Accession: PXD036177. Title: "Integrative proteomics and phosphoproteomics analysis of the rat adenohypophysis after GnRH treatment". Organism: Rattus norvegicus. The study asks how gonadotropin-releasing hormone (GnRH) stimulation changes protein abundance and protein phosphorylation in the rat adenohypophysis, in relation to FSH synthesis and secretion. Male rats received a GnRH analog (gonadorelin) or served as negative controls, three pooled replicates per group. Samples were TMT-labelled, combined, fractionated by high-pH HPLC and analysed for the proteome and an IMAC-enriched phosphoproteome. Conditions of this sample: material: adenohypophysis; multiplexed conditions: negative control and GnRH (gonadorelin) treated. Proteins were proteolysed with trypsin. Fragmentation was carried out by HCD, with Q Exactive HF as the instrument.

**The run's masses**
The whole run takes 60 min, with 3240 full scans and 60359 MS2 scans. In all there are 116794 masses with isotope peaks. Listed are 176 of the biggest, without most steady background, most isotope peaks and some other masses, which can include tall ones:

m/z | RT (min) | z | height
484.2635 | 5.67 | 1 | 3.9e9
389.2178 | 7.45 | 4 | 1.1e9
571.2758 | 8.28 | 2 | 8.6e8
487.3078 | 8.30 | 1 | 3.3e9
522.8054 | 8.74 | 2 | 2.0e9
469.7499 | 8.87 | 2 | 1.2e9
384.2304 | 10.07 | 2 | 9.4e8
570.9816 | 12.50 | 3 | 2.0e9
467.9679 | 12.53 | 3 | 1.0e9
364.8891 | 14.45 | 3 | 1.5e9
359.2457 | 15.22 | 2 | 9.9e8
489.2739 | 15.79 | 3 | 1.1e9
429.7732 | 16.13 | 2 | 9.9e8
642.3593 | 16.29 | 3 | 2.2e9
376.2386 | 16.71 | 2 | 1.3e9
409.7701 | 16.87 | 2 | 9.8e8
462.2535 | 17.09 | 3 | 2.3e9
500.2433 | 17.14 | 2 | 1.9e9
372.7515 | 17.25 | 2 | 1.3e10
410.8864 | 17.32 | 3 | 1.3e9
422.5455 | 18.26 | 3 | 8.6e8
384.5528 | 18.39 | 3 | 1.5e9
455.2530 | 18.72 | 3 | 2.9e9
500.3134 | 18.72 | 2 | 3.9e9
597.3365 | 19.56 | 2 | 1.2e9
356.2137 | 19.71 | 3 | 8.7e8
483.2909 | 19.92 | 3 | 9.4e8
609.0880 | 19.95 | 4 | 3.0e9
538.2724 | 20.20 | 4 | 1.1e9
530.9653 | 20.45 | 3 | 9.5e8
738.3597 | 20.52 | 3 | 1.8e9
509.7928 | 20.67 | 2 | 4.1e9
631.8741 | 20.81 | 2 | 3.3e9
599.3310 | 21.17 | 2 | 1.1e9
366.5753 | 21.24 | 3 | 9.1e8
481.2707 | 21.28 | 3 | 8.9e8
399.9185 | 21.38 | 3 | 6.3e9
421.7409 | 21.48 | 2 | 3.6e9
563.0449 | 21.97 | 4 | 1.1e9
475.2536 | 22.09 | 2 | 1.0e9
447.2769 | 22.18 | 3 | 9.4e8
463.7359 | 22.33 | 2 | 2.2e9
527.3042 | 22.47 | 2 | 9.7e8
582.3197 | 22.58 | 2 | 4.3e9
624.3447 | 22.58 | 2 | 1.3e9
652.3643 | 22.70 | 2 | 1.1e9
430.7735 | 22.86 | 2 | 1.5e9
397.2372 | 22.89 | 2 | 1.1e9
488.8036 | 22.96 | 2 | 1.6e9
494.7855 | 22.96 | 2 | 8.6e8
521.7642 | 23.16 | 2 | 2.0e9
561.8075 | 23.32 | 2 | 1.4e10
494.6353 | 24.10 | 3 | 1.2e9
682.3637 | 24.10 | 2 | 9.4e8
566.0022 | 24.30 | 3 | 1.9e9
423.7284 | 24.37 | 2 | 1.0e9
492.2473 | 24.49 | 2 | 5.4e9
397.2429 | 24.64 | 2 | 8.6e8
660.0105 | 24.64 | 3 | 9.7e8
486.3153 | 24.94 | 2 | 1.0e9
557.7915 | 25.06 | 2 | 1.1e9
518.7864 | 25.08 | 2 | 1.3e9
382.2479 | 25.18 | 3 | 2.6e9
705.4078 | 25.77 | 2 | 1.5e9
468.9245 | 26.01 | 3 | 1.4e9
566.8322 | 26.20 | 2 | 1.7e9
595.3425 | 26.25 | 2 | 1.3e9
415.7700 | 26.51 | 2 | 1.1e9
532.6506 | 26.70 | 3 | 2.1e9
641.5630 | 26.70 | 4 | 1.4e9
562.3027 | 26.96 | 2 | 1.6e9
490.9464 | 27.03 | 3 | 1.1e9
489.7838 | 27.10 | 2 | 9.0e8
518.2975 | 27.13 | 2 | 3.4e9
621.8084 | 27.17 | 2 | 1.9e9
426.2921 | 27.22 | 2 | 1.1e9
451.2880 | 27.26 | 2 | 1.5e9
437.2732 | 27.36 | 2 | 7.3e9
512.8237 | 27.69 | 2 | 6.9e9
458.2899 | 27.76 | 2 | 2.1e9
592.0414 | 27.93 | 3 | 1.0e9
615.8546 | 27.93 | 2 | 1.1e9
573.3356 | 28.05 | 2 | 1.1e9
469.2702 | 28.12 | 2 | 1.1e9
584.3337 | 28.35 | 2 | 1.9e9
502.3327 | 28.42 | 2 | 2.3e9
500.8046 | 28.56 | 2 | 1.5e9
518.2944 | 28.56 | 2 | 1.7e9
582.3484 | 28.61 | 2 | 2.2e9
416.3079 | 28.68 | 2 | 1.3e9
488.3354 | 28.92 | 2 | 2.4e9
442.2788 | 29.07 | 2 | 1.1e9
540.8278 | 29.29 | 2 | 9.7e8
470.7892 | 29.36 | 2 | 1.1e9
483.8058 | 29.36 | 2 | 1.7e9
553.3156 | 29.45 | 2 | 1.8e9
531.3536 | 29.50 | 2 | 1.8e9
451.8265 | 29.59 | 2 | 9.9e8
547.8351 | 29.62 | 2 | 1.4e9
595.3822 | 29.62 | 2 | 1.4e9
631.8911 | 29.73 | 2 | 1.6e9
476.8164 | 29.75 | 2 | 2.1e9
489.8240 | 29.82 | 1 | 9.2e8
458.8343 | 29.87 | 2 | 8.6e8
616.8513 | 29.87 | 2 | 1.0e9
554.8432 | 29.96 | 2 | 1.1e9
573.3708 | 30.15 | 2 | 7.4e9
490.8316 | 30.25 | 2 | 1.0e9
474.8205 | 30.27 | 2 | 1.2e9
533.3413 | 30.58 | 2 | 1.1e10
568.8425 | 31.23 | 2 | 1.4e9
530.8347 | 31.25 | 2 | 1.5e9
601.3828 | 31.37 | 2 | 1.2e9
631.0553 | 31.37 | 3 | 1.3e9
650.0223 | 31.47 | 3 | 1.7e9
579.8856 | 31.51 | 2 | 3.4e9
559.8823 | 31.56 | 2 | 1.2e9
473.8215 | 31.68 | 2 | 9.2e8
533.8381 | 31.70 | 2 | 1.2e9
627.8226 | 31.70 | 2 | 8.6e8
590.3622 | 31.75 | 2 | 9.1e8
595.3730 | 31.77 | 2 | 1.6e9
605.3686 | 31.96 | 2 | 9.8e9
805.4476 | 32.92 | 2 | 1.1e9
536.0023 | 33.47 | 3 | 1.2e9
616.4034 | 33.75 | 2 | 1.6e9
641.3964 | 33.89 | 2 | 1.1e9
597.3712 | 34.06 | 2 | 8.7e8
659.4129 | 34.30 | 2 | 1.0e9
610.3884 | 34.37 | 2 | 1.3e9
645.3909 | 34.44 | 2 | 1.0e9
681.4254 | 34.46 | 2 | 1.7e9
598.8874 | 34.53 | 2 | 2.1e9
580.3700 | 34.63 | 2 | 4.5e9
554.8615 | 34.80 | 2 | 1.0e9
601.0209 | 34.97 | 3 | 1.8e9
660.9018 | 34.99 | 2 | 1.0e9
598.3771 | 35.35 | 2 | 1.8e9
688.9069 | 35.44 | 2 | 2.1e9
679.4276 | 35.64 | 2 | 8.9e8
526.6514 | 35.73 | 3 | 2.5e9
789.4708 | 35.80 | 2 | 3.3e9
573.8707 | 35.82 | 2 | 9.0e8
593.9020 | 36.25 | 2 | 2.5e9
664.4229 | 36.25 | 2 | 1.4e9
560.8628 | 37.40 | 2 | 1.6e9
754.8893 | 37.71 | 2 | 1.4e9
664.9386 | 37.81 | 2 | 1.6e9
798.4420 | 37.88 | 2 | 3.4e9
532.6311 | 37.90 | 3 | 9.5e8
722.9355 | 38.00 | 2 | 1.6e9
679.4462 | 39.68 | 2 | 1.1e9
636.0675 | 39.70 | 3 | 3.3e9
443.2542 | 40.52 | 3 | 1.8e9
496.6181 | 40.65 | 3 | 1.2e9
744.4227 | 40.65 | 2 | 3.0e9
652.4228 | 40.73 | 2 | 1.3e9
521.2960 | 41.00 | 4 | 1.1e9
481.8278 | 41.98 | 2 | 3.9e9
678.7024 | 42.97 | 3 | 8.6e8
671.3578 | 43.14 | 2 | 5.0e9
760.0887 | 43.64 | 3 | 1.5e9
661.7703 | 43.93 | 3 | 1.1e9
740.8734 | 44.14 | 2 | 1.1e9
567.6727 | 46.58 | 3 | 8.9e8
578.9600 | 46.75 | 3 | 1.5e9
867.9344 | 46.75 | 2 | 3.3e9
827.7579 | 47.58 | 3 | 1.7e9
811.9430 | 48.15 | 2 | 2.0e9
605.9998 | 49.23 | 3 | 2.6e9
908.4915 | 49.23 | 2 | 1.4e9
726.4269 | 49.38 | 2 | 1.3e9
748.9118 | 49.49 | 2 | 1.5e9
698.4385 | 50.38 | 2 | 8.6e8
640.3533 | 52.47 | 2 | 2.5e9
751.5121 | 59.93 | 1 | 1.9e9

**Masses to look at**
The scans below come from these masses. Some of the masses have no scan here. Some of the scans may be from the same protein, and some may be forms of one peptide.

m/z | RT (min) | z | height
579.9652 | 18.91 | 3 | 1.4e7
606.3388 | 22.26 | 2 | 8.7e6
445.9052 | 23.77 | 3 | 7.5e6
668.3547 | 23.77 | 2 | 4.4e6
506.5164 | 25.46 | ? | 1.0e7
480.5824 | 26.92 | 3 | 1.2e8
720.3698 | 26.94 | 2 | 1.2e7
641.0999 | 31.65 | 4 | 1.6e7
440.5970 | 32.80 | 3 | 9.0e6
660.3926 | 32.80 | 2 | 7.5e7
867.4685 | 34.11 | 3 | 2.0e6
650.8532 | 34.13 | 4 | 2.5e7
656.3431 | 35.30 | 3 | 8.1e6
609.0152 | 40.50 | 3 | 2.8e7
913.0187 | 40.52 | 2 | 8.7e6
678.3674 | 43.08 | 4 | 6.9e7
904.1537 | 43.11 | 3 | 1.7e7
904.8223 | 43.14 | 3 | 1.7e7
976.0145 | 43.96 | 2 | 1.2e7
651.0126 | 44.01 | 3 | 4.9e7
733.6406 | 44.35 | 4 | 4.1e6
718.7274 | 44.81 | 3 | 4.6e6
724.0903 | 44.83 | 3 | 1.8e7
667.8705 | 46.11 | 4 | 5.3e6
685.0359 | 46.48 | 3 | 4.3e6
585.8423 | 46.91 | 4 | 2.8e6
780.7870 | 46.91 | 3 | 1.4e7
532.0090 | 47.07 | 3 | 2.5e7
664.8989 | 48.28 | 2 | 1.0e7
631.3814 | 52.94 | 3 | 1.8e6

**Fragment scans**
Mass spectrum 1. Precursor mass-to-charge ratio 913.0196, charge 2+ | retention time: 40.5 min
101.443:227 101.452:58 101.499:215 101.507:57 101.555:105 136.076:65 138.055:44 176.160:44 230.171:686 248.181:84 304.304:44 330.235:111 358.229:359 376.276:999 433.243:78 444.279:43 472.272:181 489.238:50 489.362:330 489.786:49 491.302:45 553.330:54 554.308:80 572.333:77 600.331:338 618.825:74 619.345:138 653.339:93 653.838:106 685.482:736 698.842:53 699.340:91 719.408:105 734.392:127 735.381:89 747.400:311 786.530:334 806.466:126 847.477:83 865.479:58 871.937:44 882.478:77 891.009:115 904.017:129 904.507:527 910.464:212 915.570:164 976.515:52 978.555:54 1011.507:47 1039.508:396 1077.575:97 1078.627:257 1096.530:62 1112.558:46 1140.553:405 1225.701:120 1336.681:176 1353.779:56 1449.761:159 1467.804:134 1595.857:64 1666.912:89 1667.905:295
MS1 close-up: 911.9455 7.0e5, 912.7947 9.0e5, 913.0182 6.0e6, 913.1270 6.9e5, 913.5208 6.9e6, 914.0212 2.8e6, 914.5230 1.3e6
Best match: [TMT6plex]-QNQFYETPVIK[TMT6plex]
How sure: firm
Protein: Heterogeneous nuclear ribonucleoprotein U-like 1 (Hnrnpul1, D4A962)
Assigned peaks:
  376.28 y(1)+
  685.48 y(4)+
  230.17 whole tag
  904.51 precursor-NH3++
  1140.55 b(7)+
  1039.51 b(6)+
  358.23 b(1)+
  600.33 b(3)+
  786.53 y(5)+
  489.36 y(2)+
  747.40 b(4)+
  1078.63 y(7)+
  910.46 b(5)+
  472.27 b(2)+
  1336.68 b(9)+
  915.57 y(6)+
  1449.76 b(10)+
  1467.80 y(10)+
  904.02 precursor-H2O++
  1225.70 y(8)+
  330.24 a(1)+
  719.41 a(4)+
  572.33 a(3)+
  136.08 Imm-Y
  1011.51 a(6)+
  1112.56 a(7)+
  444.28 a(2)+
Looks chimeric with: [TMT6plex]-VHSPSGALEEC[Carbamidomethyl]YVTEIDQDK[TMT6plex]/3 at m/z 912.46, with y(2)+ 491.30, b(3)+ 553.33, y(4)+ 734.39, y(5)+ 847.48, b(7)+ 865.48, y(6)+ 976.52, b(8)+ 978.56

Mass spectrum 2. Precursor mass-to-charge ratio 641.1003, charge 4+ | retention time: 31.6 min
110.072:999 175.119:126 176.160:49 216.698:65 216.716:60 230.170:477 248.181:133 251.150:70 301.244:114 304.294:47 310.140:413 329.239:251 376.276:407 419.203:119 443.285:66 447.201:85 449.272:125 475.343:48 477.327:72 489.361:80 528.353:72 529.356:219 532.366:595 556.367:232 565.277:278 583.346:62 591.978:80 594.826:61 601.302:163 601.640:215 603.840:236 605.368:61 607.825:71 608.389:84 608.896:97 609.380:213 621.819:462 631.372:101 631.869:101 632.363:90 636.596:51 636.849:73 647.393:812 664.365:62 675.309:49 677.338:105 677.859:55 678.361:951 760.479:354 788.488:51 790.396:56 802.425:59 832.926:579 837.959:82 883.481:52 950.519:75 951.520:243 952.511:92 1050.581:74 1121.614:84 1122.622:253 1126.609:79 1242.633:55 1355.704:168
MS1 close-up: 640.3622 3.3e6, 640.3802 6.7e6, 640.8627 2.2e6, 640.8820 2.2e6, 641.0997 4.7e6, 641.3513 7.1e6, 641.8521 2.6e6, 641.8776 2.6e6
Best match: [TMT6plex]-AANRDENEIIPPDHLN[Deamidated]GVK[TMT6plex]
How sure: firm
Protein: 45 kDa calcium-binding protein (Sdf4, Q91ZS3)
Assigned peaks:
  110.07 Imm-H
  678.36 b(10)++
  647.39 y(4)+
  532.37 y(3)+
  832.93 b(13)++
  230.17 whole tag
  621.82 b(9)++
  310.14 internal PPD
  376.28 y(1)+
  760.48 y(5)+
  565.28 b(8)++
  603.84 y(9)++
  601.64 b(14)+++ M+1
  1355.70 b(10)+
  601.30 b(14)+++
  449.27 y(6)++
  677.34 b(16)+++
  447.20 internal PPDH
  636.85 precursor-NH3++++
  251.15 internal HL
  1242.63 b(9)+
  636.60 precursor-H2O++++
  675.31 internal PPDHLN[Deamidated]
  475.34 y(2)+

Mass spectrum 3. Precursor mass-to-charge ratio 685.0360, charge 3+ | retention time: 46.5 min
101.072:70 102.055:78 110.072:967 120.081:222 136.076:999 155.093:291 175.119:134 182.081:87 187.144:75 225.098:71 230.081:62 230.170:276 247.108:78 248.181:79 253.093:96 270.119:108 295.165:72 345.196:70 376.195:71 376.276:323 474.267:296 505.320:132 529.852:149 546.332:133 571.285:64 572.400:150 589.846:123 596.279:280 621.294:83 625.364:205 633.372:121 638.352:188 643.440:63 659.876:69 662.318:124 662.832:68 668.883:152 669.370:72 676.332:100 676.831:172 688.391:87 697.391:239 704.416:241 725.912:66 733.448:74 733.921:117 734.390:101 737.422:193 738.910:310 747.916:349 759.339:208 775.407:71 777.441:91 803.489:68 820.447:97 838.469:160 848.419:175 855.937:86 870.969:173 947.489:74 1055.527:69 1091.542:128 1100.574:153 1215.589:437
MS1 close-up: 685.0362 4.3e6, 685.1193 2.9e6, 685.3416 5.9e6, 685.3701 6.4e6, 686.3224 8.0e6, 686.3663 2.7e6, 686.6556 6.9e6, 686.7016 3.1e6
Best match: unassigned

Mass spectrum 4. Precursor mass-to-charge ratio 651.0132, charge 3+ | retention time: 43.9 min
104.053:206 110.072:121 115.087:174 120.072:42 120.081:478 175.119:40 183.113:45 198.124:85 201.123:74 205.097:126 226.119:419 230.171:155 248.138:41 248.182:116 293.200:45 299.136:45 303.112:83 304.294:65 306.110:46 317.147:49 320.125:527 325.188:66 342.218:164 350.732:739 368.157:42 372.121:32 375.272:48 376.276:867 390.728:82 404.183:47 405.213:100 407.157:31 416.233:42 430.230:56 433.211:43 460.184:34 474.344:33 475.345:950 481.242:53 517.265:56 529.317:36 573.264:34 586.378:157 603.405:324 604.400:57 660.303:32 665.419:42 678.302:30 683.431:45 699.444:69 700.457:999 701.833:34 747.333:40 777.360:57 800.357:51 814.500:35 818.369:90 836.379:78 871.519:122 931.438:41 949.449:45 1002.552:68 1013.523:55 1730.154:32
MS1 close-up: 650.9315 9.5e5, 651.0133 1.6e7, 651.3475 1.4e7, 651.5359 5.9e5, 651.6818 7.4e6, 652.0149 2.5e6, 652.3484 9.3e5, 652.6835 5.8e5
Best match: FGDLSSASAIMGNPQVK[TMT6plex]
How sure: firm
Protein: Hemoglobin subunit beta-2 (P11517) (or a close relative)
Assigned peaks:
  700.46 y(4)+
  475.35 y(2)+
  376.28 y(1)+
  350.73 y(4)++
  320.13 b(3)+
  120.08 Imm-F
  226.12 internal PQ
  603.41 y(3)+
  104.05 Imm-M
  342.22 y(4)-NH3++
  586.38 y(3)-NH3+
  230.17 whole tag
  205.10 b(2)+
  871.52 y(6)+
  405.21 a(4)+
  818.37 b(9)-H2O+
  198.12 internal PQ-CO
  303.11 internal MGN
  836.38 b(9)+
  201.12 internal LS
  1002.55 y(7)+
  325.19 internal PQV
  317.15 internal SASA
  683.43 y(4)-NH3+
  183.11 internal LS-H2O
  433.21 b(4)+
  747.33 b(8)-H2O+
  814.50 y(5)+
  660.30 b(7)-H2O+
  678.30 b(7)+

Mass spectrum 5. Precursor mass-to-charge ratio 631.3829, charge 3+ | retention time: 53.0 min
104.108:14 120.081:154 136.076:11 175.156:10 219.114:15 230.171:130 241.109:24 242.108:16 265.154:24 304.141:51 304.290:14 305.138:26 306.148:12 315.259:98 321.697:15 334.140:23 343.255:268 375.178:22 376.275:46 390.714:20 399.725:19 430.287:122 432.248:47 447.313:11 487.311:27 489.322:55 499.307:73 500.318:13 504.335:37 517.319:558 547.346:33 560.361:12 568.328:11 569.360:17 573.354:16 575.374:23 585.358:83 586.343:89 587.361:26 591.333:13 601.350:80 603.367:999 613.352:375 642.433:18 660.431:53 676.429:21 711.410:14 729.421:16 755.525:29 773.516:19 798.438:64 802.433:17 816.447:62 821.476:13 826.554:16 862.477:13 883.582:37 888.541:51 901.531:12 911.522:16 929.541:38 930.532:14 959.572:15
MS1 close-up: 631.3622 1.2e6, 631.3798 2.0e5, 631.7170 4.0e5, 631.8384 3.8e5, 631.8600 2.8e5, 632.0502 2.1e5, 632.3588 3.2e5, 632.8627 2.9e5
Best match: [TMT6plex]-IVSLLAGFGETAQK[TMT6plex]
How sure: firm
Protein: Legumain (Lgmn, Q9R0J8)
Assigned peaks:
  343.26 b(1)+
  120.08 Imm-F
  230.17 whole tag
  315.26 a(1)+
  376.28 y(1)+
  504.34 y(2)+
  883.58 b(7)+
  755.53 b(5)+
  487.31 y(2)-NH3+
  575.37 y(3)+
  676.43 y(4)+
  642.43 b(4)+
  826.55 b(6)+
  862.48 y(6)+

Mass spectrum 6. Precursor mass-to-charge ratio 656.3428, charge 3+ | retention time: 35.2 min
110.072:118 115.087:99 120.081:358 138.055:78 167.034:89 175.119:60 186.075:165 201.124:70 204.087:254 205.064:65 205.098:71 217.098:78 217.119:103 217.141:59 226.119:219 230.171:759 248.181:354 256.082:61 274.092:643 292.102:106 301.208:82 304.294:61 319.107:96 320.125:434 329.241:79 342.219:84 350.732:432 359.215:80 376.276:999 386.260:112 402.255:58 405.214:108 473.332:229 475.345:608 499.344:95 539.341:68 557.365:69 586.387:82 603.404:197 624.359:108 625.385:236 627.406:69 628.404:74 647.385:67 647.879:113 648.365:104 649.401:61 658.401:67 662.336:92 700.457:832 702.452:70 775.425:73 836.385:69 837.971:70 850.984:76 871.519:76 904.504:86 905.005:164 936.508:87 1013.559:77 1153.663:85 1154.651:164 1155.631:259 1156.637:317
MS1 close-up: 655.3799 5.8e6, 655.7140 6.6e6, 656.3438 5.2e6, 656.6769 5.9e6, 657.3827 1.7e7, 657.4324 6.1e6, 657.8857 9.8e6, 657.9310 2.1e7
Relative to scan 4, this peptide measures about 15.99 Da heavier. The peaks in common include scan 4's b(3)+, b(9)+, y(1)+, y(2)+, y(3)+, y(4)+, y(4)++ and y(6)+.
Best match: FGDLSSASAIM[Oxidation]GNPQVK[TMT6plex]
How sure: firm
Protein: Hemoglobin subunit beta-2 (P11517) (or a close relative)
Assigned peaks:
  376.28 y(1)+
  700.46 y(4)+
  230.17 whole tag
  475.35 y(2)+
  320.13 b(3)+
  350.73 y(4)++
  120.08 Imm-F
  603.40 y(3)+
  319.11 internal M[Oxidation]GN
  342.22 y(4)-NH3++
  871.52 y(6)+
  205.10 b(2)+
  836.39 b(9)+

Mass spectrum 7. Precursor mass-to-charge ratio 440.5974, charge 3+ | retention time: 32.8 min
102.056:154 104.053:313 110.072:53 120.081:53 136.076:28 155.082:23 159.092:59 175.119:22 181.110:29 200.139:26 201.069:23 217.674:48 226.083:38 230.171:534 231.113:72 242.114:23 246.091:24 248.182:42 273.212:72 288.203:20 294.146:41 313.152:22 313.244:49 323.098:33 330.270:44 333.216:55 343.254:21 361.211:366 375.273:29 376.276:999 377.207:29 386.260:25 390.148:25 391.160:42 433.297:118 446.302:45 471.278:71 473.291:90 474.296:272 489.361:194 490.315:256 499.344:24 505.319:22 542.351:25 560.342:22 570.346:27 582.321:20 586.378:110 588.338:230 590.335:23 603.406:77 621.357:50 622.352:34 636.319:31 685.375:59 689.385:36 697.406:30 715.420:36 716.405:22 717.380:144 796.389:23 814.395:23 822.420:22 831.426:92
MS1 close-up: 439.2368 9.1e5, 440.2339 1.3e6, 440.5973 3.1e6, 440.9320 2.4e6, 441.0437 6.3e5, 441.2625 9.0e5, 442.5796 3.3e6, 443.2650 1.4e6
Best match: [TMT6plex]-MINENLK[TMT6plex]
How sure: firm
Protein: Aldehyde dehydrogenase, dimeric NADP-preferring (Aldh3a1, P11883)
Assigned peaks:
  376.28 y(1)+
  230.17 whole tag
  361.21 b(1)+
  104.05 Imm-M
  474.30 b(2)+
  588.34 b(3)+
  489.36 y(2)+
  102.06 Imm-E
  717.38 b(4)+
  586.38 y(3)-NH3+
  831.43 b(5)+
  603.41 y(3)+
  333.22 a(1)+
  446.30 a(2)+
  689.39 a(4)+
  715.42 y(4)-NH3+
  814.40 b(5)-NH3+
  560.34 a(3)+

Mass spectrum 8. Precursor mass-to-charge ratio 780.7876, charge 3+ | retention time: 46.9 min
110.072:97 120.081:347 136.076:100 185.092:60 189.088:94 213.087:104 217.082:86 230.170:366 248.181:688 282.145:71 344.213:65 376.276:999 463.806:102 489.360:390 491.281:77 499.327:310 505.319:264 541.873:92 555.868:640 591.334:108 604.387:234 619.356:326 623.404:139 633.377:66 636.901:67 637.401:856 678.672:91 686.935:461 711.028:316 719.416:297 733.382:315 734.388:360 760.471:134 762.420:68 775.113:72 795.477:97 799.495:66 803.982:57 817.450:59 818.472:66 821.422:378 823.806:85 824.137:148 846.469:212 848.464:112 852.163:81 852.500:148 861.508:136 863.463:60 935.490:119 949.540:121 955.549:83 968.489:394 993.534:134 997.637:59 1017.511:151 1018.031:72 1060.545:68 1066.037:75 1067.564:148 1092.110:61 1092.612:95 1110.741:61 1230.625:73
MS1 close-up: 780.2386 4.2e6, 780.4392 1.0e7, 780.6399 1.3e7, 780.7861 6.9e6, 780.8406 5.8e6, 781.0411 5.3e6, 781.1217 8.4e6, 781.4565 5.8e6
Best match: [TMT6plex]-EK[TMT6plex]PLALYVFSN[Deamidated]NEK[TMT6plex]
How sure: good
Protein: Aldehyde dehydrogenase, dimeric NADP-preferring (Aldh3a1, P11883)
Assigned peaks:
  376.28 y(1)+
  637.40 b(7)++
  555.87 b(6)++
  686.94 b(8)++
  968.49 y(6)+
  821.42 y(5)+
  230.17 whole tag
  734.39 y(4)+
  120.08 Imm-F
  619.36 y(3)+
  499.33 b(5)++
  505.32 y(2)+
  852.50 b(11)-H2O++
  1067.56 y(7)+
  861.51 b(11)++
  760.47 b(9)++
  463.81 b(4)++
  136.08 Imm-Y
  795.48 b(10)-NH3++
  1230.63 y(8)+
  775.11 precursor-NH3+++
  1110.74 b(6)+
  997.64 b(5)+
  803.98 b(10)++

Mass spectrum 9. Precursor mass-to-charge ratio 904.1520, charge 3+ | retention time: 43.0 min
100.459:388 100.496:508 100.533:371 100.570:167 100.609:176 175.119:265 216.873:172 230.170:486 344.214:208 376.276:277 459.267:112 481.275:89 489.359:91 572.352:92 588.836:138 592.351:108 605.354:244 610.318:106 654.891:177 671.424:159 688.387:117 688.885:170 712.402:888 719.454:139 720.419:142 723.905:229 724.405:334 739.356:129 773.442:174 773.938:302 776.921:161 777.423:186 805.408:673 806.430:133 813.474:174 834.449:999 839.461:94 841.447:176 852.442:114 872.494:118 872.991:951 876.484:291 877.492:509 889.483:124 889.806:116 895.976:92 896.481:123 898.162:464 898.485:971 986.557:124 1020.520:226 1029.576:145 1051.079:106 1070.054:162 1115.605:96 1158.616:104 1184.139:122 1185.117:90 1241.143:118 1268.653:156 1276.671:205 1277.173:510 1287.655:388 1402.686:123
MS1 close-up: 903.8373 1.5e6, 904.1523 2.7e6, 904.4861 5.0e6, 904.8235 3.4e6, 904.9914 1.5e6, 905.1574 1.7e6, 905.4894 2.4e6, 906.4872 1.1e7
Best match: [TMT6plex]-NHEELK[TMT6plex]VDEETQEVLGNLR
How sure: firm
Protein: 45 kDa calcium-binding protein (Sdf4, Q91ZS3)
Assigned peaks:
  898.49 precursor-NH3+++
  712.40 b(8)++
  230.17 whole tag
  898.16 precursor-H2O+++
  1287.66 y(11)+
  175.12 y(1)+
  605.35 b(6)++
  1020.52 b(13)++
  344.21 b(1)+
  777.42 b(9)++ M+1
  654.89 b(7)++
  841.45 b(10)++
  1070.05 b(14)++
  776.92 b(9)++
  671.42 y(6)+
  1268.65 b(18)++
  1029.58 y(9)+
  739.36 b(4)+
  986.56 y(15)++
  1402.69 y(12)+
  1184.14 y(18)++
  852.44 b(5)+
  459.27 y(4)+
  610.32 b(3)+
  1051.08 y(16)++
  1158.62 y(10)+
  1115.61 y(17)++
  572.35 y(5)+
  481.28 b(2)+

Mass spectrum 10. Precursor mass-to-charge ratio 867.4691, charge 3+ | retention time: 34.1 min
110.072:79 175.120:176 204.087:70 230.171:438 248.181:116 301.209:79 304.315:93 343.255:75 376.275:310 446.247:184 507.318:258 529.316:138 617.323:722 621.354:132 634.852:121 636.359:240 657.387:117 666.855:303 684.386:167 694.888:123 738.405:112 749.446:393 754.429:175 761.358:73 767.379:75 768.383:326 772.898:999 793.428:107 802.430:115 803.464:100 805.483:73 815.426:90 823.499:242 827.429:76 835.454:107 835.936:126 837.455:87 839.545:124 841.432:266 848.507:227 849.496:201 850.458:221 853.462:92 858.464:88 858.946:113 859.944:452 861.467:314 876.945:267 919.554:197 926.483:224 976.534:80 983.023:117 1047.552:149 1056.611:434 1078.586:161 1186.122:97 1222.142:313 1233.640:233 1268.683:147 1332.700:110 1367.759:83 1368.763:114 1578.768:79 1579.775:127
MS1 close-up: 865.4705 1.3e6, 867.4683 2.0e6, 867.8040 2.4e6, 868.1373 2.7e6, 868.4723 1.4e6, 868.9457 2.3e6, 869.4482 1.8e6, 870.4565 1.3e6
Best match: [TMT6plex]-TDEEGK[TMT6plex]DVPDHAVLEMK[TMT6plex]
How sure: firm
Protein: Heterogeneous nuclear ribonucleoprotein U-like 1 (Hnrnpul1, D4A962)
Assigned peaks:
  772.90 b(10)++
  617.32 b(7)++
  230.17 whole tag
  1056.61 y(7)+
  749.45 y(4)+
  861.47 precursor-H2O+++
  376.28 y(1)+
  666.86 b(8)++
  876.95 b(12)++
  841.43 b(11)++
  507.32 y(2)+
  636.36 y(3)+
  1233.64 b(7)+
  848.51 y(5)+
  926.48 b(13)++
  919.55 y(6)+
  446.25 b(2)+
  684.39 y(10)++
  1047.55 b(15)++
  1268.68 y(9)+
  634.85 y(9)++
  983.02 b(14)++
  1368.76 y(10)+ M+1
  1332.70 b(8)+
  1367.76 y(10)+
  110.07 Imm-H
  761.36 b(5)+

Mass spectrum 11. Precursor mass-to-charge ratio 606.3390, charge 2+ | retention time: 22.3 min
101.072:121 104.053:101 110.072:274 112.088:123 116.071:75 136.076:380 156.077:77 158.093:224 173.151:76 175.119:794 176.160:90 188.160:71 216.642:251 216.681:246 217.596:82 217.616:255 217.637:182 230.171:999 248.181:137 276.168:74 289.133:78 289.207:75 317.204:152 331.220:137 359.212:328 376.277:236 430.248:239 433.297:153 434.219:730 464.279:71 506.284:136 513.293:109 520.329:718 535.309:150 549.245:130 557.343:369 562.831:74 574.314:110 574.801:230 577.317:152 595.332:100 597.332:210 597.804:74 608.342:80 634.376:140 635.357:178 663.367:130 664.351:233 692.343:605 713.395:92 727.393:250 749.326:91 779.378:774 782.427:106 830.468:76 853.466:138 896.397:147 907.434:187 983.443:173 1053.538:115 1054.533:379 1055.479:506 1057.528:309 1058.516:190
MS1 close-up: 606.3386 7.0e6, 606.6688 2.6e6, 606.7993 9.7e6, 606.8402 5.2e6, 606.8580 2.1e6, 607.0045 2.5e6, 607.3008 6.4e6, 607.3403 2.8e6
Best match: [TMT6plex]-EAFN[Deamidated]SGK[TMT6plex]
How sure: firm
Protein: Aldehyde dehydrogenase, dimeric NADP-preferring (Aldh3a1, P11883)
Assigned peaks:
  230.17 whole tag
  779.38 b(5)+
  520.33 y(3)+
  692.34 b(4)+
  359.21 b(1)+
  430.25 b(2)+
  376.28 y(1)+
  664.35 a(4)+
  597.33 precursor-H2O++
  635.36 y(4)+
  433.30 y(2)+
  577.32 b(3)+
  853.47 y(6)+
  331.22 a(1)+
  782.43 y(5)+

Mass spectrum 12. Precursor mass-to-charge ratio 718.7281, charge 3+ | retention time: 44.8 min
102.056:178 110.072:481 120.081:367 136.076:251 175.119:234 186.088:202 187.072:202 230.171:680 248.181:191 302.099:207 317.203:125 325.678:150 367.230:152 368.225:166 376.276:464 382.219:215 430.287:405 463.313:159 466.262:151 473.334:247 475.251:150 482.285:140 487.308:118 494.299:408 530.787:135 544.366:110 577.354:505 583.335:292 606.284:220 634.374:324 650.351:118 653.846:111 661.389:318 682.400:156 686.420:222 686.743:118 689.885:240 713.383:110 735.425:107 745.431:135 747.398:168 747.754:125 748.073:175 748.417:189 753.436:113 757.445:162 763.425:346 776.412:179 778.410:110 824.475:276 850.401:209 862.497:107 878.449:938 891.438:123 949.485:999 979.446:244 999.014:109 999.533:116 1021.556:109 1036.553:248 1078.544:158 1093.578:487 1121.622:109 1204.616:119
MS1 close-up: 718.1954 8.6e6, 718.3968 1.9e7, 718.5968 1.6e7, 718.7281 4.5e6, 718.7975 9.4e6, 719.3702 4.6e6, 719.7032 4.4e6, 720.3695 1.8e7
Best match: [TMT6plex]-LRPIYDYLDN[Deamidated]GNNK[TMT6plex]
How sure: tentative
Protein: N-alpha-acetyltransferase 25, NatB auxiliary subunit (Naa25, Q6QI44), if the peptide is right
Assigned peaks:
  230.17 whole tag
  376.28 y(1)+
  494.30 b(6)++
  661.39 y(4)+
  136.08 Imm-Y
  689.89 b(9)++
  776.41 y(5)+
  747.40 b(10)++
  891.44 y(6)+

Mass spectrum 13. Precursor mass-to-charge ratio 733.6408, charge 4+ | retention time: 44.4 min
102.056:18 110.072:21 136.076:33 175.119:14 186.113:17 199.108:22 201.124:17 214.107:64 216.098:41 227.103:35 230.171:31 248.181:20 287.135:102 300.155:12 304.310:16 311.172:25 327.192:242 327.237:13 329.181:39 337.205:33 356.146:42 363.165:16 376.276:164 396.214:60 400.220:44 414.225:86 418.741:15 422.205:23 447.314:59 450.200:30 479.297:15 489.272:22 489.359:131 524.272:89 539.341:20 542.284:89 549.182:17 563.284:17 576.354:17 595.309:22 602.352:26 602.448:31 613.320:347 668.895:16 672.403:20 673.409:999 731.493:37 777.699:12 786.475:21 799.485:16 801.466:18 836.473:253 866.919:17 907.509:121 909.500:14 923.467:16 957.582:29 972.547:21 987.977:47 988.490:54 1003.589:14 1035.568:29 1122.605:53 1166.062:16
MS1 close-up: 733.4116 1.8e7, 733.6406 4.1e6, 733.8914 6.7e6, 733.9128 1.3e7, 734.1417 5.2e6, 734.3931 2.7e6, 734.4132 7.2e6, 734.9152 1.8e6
Best match: [TMT6plex]-QMIAIADENQN[Deamidated]HHLEPEEILK[TMT6plex]
How sure: tentative
Other contenders: [TMT6plex]-QMIAIADEN[Deamidated]QNHHLEPEEILK[TMT6plex], tentative; [TMT6plex]-QMIAIADENQ[Deamidated]NHHLEPEEILK[TMT6plex], speculative
Protein: 45 kDa calcium-binding protein (Sdf4, Q91ZS3)
Assigned peaks under the best match:
  376.28 y(1)+
  489.36 y(2)+
  987.98 b(15)++
  731.49 y(4)+
  602.45 y(3)+
  230.17 whole tag
  957.58 y(6)+
  602.35 b(3)+
  489.27 b(2)+
  972.55 b(7)+
  110.07 Imm-H
  786.48 b(5)+
  102.06 Imm-E
  866.92 b(13)++
  668.90 y(9)++
  923.47 b(14)++
  479.30 y(6)++

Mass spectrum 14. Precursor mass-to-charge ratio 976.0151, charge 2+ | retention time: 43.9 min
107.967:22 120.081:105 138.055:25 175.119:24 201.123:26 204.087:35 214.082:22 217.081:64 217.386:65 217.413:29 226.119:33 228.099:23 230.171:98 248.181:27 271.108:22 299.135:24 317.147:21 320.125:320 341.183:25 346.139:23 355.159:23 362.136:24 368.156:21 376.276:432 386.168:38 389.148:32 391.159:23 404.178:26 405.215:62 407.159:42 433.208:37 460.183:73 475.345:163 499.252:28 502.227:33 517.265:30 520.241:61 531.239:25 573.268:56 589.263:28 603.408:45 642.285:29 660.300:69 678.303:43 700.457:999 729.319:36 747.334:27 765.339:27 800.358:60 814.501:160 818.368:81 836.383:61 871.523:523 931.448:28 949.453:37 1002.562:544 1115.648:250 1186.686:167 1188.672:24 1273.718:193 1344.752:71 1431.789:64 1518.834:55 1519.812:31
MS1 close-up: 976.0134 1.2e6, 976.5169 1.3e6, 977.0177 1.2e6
The same neutral mass as scan 4, in a different charge state and at about the same time. Shared peaks include scan 4's b(9)+, y(1)+, y(2)+, y(3)+, y(4)+, y(5)+, y(6)+ and y(7)+.
Best match: FGDLSSASAIMGNPQVK[TMT6plex]
How sure: firm
Protein: Hemoglobin subunit beta-2 (P11517) (or a close relative)
Assigned peaks:
  700.46 y(4)+
  1002.56 y(7)+
  871.52 y(6)+
  376.28 y(1)+
  320.13 b(3)+
  1115.65 y(8)+
  1273.72 y(10)+
  1186.69 y(9)+
  475.35 y(2)+
  814.50 y(5)+
  120.08 Imm-F
  230.17 whole tag
  818.37 b(9)-H2O+
  1344.75 y(11)+
  660.30 b(7)-H2O+
  1431.79 y(12)+
  405.22 a(4)+
  836.38 b(9)+
  520.24 b(5)+
  603.41 y(3)+
  433.21 b(4)+
  226.12 internal PQ
  502.23 b(5)-H2O+
  589.26 b(6)-H2O+
  931.45 b(10)-H2O+
  765.34 b(8)+
  747.33 b(8)-H2O+
  201.12 internal LS
  317.15 internal SASA

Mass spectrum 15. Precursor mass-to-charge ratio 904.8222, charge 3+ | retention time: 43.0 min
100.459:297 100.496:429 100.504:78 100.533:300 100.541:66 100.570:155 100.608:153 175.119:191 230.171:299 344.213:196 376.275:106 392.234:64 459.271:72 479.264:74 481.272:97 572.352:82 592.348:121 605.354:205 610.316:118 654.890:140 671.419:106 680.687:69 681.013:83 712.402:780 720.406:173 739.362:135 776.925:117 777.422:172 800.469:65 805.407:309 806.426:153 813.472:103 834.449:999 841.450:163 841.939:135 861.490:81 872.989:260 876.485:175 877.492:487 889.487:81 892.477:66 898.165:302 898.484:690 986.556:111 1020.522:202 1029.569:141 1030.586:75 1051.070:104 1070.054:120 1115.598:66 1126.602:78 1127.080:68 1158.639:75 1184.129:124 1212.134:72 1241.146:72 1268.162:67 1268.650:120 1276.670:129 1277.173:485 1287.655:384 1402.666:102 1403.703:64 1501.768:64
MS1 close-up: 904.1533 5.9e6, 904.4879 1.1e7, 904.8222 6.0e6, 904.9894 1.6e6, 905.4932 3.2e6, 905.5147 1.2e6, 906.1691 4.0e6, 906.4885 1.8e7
Best match: [TMT6plex]-NHEELK[TMT6plex]VDEETQEVLGNLR with an M+2 precursor
How sure: firm
Protein: 45 kDa calcium-binding protein (Sdf4, Q91ZS3)
Assigned peaks:
  712.40 b(8)++
  898.48 precursor-NH3+++
  1287.66 y(11)+
  898.17 precursor-H2O+++
  230.17 whole tag
  605.35 b(6)++
  1020.52 b(13)++
  344.21 b(1)+
  175.12 y(1)+
  777.42 b(9)++ M+1
  841.45 b(10)++
  1029.57 y(9)+
  654.89 b(7)++
  739.36 b(4)+
  1184.13 y(18)++
  1268.65 b(18)++
  1070.05 b(14)++
  610.32 b(3)+
  776.93 b(9)++
  986.56 y(15)++
  671.42 y(6)+
  1051.07 y(16)++
  1402.67 y(12)+
  481.27 b(2)+
  572.35 y(5)+
  1126.60 b(15)++
  459.27 y(4)+
  1212.13 b(17)++
  1115.60 y(17)++
  800.47 y(7)+
  1501.77 y(13)+

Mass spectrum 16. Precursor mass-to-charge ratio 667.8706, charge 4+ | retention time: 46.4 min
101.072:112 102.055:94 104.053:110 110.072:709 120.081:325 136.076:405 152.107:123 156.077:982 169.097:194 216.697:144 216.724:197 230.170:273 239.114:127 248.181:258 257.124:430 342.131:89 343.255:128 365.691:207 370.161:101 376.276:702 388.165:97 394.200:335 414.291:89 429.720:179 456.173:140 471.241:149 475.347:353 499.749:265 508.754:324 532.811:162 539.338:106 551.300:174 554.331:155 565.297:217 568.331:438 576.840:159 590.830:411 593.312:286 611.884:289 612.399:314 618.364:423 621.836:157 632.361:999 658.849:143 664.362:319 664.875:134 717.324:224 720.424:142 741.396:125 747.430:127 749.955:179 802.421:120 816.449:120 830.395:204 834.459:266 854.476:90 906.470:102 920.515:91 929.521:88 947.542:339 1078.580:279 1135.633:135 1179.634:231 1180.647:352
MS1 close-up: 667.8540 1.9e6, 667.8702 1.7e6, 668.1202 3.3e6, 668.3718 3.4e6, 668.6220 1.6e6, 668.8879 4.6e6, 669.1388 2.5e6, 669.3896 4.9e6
Best match: [TMT6plex]-FTDHGATGILVFPNEDLHVK[TMT6plex]
How sure: firm
Protein: Legumain (Lgmn, Q9R0J8)
Assigned peaks:
  110.07 Imm-H
  376.28 y(1)+
  590.83 y(8)++
  475.35 y(2)+
  1180.65 y(8)+
  394.20 b(5)++
  120.08 Imm-F
  508.75 b(8)++
  664.36 y(9)++
  612.40 y(3)+
  593.31 b(3)+
  230.17 whole tag
  499.75 b(8)-H2O++
  565.30 b(9)++
  365.69 b(4)++
  429.72 b(6)++
  621.84 b(10)++
  471.24 b(7)-H2O++
  456.17 internal PNED
  906.47 b(15)-NH3++
  102.06 Imm-E

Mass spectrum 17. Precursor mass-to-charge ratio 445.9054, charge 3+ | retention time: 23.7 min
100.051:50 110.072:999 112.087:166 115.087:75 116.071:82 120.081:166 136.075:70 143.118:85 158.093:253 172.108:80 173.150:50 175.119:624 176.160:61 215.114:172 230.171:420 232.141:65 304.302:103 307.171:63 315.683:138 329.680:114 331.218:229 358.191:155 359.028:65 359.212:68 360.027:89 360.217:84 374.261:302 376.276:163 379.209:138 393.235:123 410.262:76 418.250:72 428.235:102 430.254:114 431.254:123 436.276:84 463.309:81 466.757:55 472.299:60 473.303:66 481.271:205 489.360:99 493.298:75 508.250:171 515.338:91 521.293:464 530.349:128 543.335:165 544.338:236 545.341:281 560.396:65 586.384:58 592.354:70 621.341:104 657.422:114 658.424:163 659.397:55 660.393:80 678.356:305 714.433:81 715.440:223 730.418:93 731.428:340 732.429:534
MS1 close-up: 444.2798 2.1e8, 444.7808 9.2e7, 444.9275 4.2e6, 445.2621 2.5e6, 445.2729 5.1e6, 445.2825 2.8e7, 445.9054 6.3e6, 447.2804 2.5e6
Best match: [TMT6plex]-YQHGLEFGR
How sure: firm
Protein: N-alpha-acetyltransferase 25, NatB auxiliary subunit (Naa25, Q6QI44)
Assigned peaks:
  110.07 Imm-H
  175.12 y(1)+
  521.29 b(2)+
  230.17 whole tag
  678.36 y(6)+
  158.09 y(1)-NH3+
  215.11 y(2)-NH3+
  508.25 y(4)+
  112.09 Imm-R-NH3
  120.08 Imm-F
  358.19 b(4)++
  379.21 y(3)+
  393.24 b(1)+
  329.68 b(3)++
  621.34 y(5)+
  493.30 a(2)+
  136.08 Imm-Y
  232.14 y(2)+

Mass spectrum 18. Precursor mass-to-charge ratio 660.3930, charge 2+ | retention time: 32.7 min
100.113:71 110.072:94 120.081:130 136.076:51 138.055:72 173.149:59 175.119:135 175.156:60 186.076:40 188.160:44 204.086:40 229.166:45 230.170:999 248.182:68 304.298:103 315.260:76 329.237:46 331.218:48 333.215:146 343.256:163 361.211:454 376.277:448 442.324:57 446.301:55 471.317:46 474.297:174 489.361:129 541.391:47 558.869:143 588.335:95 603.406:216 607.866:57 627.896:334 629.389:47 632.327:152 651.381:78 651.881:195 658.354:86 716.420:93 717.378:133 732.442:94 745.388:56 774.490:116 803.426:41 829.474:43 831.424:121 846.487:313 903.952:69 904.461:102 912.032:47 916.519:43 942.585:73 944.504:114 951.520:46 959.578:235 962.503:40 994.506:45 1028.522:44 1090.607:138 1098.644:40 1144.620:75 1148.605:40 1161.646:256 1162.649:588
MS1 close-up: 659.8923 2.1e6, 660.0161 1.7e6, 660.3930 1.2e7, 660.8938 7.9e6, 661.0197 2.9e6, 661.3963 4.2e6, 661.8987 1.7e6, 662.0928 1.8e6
Same neutral mass as scan 7, at another charge and at about the same time. The peaks in common include scan 7's b(1)+, b(2)+, b(3)+, b(4)+, b(5)+, y(1)+, y(2)+ and y(3)+.
Best match: [TMT6plex]-MINENLK[TMT6plex]
How sure: firm
Protein: Aldehyde dehydrogenase, dimeric NADP-preferring (Aldh3a1, P11883)
Assigned peaks:
  230.17 whole tag
  361.21 b(1)+
  376.28 y(1)+
  846.49 y(5)+
  959.58 y(6)+
  603.41 y(3)+
  651.88 precursor-NH3++
  474.30 b(2)+
  333.22 a(1)+
  717.38 b(4)+
  489.36 y(2)+
  831.42 b(5)+
  944.50 b(6)+
  588.34 b(3)+
  732.44 y(4)+
  651.38 precursor-H2O++
  446.30 a(2)+
  829.47 y(5)-NH3+
  916.52 a(6)+
  803.43 a(5)+

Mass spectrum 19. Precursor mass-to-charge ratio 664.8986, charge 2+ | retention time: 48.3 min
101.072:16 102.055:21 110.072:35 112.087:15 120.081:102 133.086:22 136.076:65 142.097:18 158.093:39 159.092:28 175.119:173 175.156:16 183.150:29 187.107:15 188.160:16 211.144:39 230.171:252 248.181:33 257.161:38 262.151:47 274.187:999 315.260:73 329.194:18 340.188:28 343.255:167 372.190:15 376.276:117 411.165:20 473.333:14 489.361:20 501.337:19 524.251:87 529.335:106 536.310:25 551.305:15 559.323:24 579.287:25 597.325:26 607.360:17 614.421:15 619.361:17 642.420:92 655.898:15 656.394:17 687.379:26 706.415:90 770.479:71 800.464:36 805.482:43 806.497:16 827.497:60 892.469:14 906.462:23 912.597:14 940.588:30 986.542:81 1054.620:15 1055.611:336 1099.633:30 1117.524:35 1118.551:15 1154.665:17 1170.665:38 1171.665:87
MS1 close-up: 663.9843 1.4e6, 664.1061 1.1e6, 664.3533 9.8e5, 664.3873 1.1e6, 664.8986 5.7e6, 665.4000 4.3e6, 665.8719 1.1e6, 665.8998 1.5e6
Best match: [TMT6plex]-LWLQGIDVR
How sure: firm
Protein: protein-tyrosine-phosphatase (Ptprm, A0A0G2K8V0)
Assigned peaks:
  274.19 y(2)+
  1055.61 b(7)+
  230.17 whole tag
  175.12 y(1)+
  343.26 b(1)+
  529.34 b(2)+
  642.42 b(3)+
  986.54 y(8)+
  315.26 a(1)+
  770.48 b(4)+
  827.50 b(5)+
  158.09 y(1)-NH3+
  257.16 y(2)-NH3+
  800.46 y(7)+
  940.59 b(6)+
  159.09 Imm-W
  687.38 y(6)+
  559.32 y(5)+
  501.34 a(2)+
  656.39 precursor-H2O++ M+1
  101.07 Imm-Q
  372.19 y(3)-NH3+
  614.42 a(3)+
  112.09 Imm-R-NH3
  655.90 precursor-H2O++

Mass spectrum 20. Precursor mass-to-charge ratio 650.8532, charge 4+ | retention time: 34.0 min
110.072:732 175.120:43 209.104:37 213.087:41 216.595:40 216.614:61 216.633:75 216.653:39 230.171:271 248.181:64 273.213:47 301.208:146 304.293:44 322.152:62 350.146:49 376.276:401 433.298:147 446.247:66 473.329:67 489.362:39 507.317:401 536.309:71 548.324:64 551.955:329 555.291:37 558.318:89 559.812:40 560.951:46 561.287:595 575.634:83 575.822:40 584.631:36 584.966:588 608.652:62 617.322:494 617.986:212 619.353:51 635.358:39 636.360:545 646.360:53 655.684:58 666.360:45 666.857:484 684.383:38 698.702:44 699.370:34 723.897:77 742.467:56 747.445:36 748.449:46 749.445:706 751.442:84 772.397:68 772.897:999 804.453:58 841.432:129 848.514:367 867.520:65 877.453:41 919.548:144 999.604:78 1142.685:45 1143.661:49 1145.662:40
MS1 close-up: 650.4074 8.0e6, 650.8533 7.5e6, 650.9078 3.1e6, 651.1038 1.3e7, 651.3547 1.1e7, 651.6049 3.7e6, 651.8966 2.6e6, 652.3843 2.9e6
Same neutral mass as scan 10, in a different charge state and at about the same time. The peaks in common include scan 10's b(11)++, y(1)+, y(2)+, y(3)+, y(4)+, y(5)+, y(6)+ and y(10)++.
Best match: [TMT6plex]-TDEEGK[TMT6plex]DVPDHAVLEMK[TMT6plex]
How sure: firm
Protein: Heterogeneous nuclear ribonucleoprotein U-like 1 (Hnrnpul1, D4A962)
Assigned peaks:
  772.90 b(10)++
  110.07 Imm-H
  749.45 y(4)+
  561.29 b(11)+++
  584.97 b(12)+++
  636.36 y(3)+
  617.32 b(7)++
  666.86 b(8)++
  507.32 y(2)+
  376.28 y(1)+
  848.51 y(5)+
  230.17 whole tag
  617.99 b(13)+++
  919.55 y(6)+
  841.43 b(11)++
  446.25 b(2)+
  655.68 b(14)+++
  350.15 internal PDH
  698.70 b(15)+++
  213.09 internal PD
  559.81 b(6)++
  684.38 y(10)++
  209.10 internal HA

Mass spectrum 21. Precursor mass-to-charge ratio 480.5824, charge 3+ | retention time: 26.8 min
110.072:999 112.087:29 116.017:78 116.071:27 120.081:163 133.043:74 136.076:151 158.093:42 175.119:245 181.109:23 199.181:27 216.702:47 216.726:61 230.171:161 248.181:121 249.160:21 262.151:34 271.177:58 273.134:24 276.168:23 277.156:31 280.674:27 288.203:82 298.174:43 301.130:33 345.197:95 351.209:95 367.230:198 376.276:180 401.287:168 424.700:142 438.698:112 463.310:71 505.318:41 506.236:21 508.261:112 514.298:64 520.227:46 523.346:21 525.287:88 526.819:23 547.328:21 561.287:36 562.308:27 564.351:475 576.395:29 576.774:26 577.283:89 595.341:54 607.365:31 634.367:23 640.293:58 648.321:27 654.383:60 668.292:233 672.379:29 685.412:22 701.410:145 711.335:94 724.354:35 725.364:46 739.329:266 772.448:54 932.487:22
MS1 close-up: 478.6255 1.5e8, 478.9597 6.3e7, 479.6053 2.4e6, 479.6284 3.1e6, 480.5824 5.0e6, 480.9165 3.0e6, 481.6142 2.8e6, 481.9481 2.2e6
Best match: [TMT6plex]-DYC[Carbamidomethyl]AHYLIR
How sure: firm
Protein: NADH dehydrogenase [ubiquinone] 1 beta subcomplex subunit 7 (Ndufb7, D3ZLT1)
Assigned peaks:
  110.07 Imm-H
  564.35 y(4)+
  739.33 b(4)+
  175.12 y(1)+
  668.29 b(3)+
  401.29 y(3)+
  230.17 whole tag
  136.08 Imm-Y
  701.41 y(5)+
  508.26 b(2)+
  438.70 b(5)++
  345.20 b(1)+
  351.21 y(5)++
  711.34 a(4)+
  288.20 y(2)+
  133.04 Imm-C(cam)
  271.18 y(2)-NH3+
  640.29 a(3)+
  772.45 y(6)+
  520.23 b(6)++
  158.09 y(1)-NH3+
  301.13 internal HY
  277.16 internal YL
  112.09 Imm-R-NH3
  576.77 b(7)++
  273.13 internal HY-CO
  932.49 y(7)+
  249.16 internal YL-CO
  547.33 y(4)-NH3+

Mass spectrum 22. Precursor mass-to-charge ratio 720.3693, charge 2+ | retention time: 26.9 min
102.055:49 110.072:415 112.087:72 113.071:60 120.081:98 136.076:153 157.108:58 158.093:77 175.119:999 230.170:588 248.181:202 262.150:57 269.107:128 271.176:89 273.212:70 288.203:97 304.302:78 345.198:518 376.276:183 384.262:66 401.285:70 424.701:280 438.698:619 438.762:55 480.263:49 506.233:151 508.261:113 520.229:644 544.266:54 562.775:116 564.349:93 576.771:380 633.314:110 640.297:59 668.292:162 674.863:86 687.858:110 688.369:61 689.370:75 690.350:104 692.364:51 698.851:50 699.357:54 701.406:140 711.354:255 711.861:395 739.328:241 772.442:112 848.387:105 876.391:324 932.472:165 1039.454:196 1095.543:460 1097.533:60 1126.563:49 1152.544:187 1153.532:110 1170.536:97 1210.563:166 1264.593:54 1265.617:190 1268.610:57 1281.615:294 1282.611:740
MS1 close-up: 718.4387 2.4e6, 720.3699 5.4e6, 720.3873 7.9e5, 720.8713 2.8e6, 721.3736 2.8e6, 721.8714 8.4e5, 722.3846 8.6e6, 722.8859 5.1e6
The same neutral mass as scan 21, in a different charge state and at about the same time. Recurring here: that scan's b(7)++, y(1)+, y(2)+, y(3)+, y(4)+, y(5)+, y(6)+ and y(7)+.
Best match: [TMT6plex]-DYC[Carbamidomethyl]AHYLIR
How sure: firm
Protein: NADH dehydrogenase [ubiquinone] 1 beta subcomplex subunit 7 (Ndufb7, D3ZLT1)
Assigned peaks:
  175.12 y(1)+
  520.23 b(6)++
  438.70 b(5)++
  230.17 whole tag
  345.20 b(1)+
  1095.54 y(8)+
  110.07 Imm-H
  711.86 precursor-NH3++
  576.77 b(7)++
  876.39 b(5)+
  739.33 b(4)+
  1039.45 b(6)+
  1265.62 b(8)+
  1152.54 b(7)+
  932.47 y(7)+
  668.29 b(3)+
  136.08 Imm-Y
  701.41 y(5)+
  508.26 b(2)+
  772.44 y(6)+
  633.31 b(8)++
  848.39 a(5)+
  288.20 y(2)+
  564.35 y(4)+
  271.18 y(2)-NH3+
  158.09 y(1)-NH3+
  112.09 Imm-R-NH3
  401.29 y(3)+
  384.26 y(3)-NH3+
  640.30 a(3)+
  157.11 y(1)-H2O+
  480.26 a(2)+

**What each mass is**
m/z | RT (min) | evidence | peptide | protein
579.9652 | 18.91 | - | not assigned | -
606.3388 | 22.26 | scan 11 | [TMT6plex]-EAFN[Deamidated]SGK[TMT6plex] | Aldh3a1
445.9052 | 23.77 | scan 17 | [TMT6plex]-YQHGLEFGR | Naa25
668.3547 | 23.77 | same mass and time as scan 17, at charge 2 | [TMT6plex]-YQHGLEFGR | Naa25
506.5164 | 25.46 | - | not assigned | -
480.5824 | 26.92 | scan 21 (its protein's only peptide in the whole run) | [TMT6plex]-DYC[Carbamidomethyl]AHYLIR | Ndufb7 (rests on one peptide)
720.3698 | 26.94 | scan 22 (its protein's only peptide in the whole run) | [TMT6plex]-DYC[Carbamidomethyl]AHYLIR | Ndufb7 (rests on one peptide)
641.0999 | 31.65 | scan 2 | [TMT6plex]-AANRDENEIIPPDHLN[Deamidated]GVK[TMT6plex] | Sdf4
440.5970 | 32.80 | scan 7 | [TMT6plex]-MINENLK[TMT6plex] | Aldh3a1
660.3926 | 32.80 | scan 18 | [TMT6plex]-MINENLK[TMT6plex] | Aldh3a1
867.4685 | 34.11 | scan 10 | [TMT6plex]-TDEEGK[TMT6plex]DVPDHAVLEMK[TMT6plex] | Hnrnpul1
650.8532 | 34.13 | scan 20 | [TMT6plex]-TDEEGK[TMT6plex]DVPDHAVLEMK[TMT6plex] | Hnrnpul1
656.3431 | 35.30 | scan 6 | FGDLSSASAIM[Oxidation]GNPQVK[TMT6plex] | Hemoglobin subunit beta-2 (P11517) (or a close relative)
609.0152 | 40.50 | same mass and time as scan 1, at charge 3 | [TMT6plex]-QNQFYETPVIK[TMT6plex] | Hnrnpul1
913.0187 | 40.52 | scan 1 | [TMT6plex]-QNQFYETPVIK[TMT6plex] | Hnrnpul1
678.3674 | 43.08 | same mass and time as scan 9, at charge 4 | [TMT6plex]-NHEELK[TMT6plex]VDEETQEVLGNLR | Sdf4
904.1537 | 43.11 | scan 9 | [TMT6plex]-NHEELK[TMT6plex]VDEETQEVLGNLR | Sdf4
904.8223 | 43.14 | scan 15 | [TMT6plex]-NHEELK[TMT6plex]VDEETQEVLGNLR with an M+2 precursor | Sdf4
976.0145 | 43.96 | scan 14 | FGDLSSASAIMGNPQVK[TMT6plex] | Hemoglobin subunit beta-2 (P11517) (or a close relative)
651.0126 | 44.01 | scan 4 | FGDLSSASAIMGNPQVK[TMT6plex] | Hemoglobin subunit beta-2 (P11517) (or a close relative)
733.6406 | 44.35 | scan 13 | [TMT6plex]-QMIAIADENQN[Deamidated]HHLEPEEILK[TMT6plex] (site uncertain) | Sdf4
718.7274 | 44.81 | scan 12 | [TMT6plex]-LRPIYDYLDN[Deamidated]GNNK[TMT6plex] (uncertain) | Naa25, if the peptide is right
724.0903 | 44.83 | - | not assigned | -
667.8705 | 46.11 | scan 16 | [TMT6plex]-FTDHGATGILVFPNEDLHVK[TMT6plex] | Lgmn
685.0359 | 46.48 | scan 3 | not assigned | -
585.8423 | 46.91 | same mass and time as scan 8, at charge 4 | [TMT6plex]-EK[TMT6plex]PLALYVFSN[Deamidated]NEK[TMT6plex] | Aldh3a1
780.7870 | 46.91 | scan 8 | [TMT6plex]-EK[TMT6plex]PLALYVFSN[Deamidated]NEK[TMT6plex] | Aldh3a1
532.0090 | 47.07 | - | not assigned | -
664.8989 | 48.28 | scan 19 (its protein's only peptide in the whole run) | [TMT6plex]-LWLQGIDVR | Ptprm (rests on one peptide)
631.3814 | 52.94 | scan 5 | [TMT6plex]-IVSLLAGFGETAQK[TMT6plex] | Lgmn

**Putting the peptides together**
- Scans 1, 10 and 20: 2 peptides of Heterogeneous nuclear ribonucleoprotein U-like 1 (Hnrnpul1, D4A962). These scans cover residues 107-117 and 548-564 of its 860 residues.
- Scans 2, 9, 13 and 15: 3 peptides of 45 kDa calcium-binding protein (Sdf4, Q91ZS3). These scans cover residues 47-65, 182-200 and 320-340 of its 361 residues.
- Scans 5 and 16: 2 peptides of Legumain (Lgmn, Q9R0J8). These scans cover residues 147-166 and 354-367 of its 435 residues.
- Scans 7, 8, 11 and 18: 3 peptides of Aldehyde dehydrogenase, dimeric NADP-preferring (Aldh3a1, P11883). These scans cover residues 13-19, 36-42 and 359-372 of its 453 residues.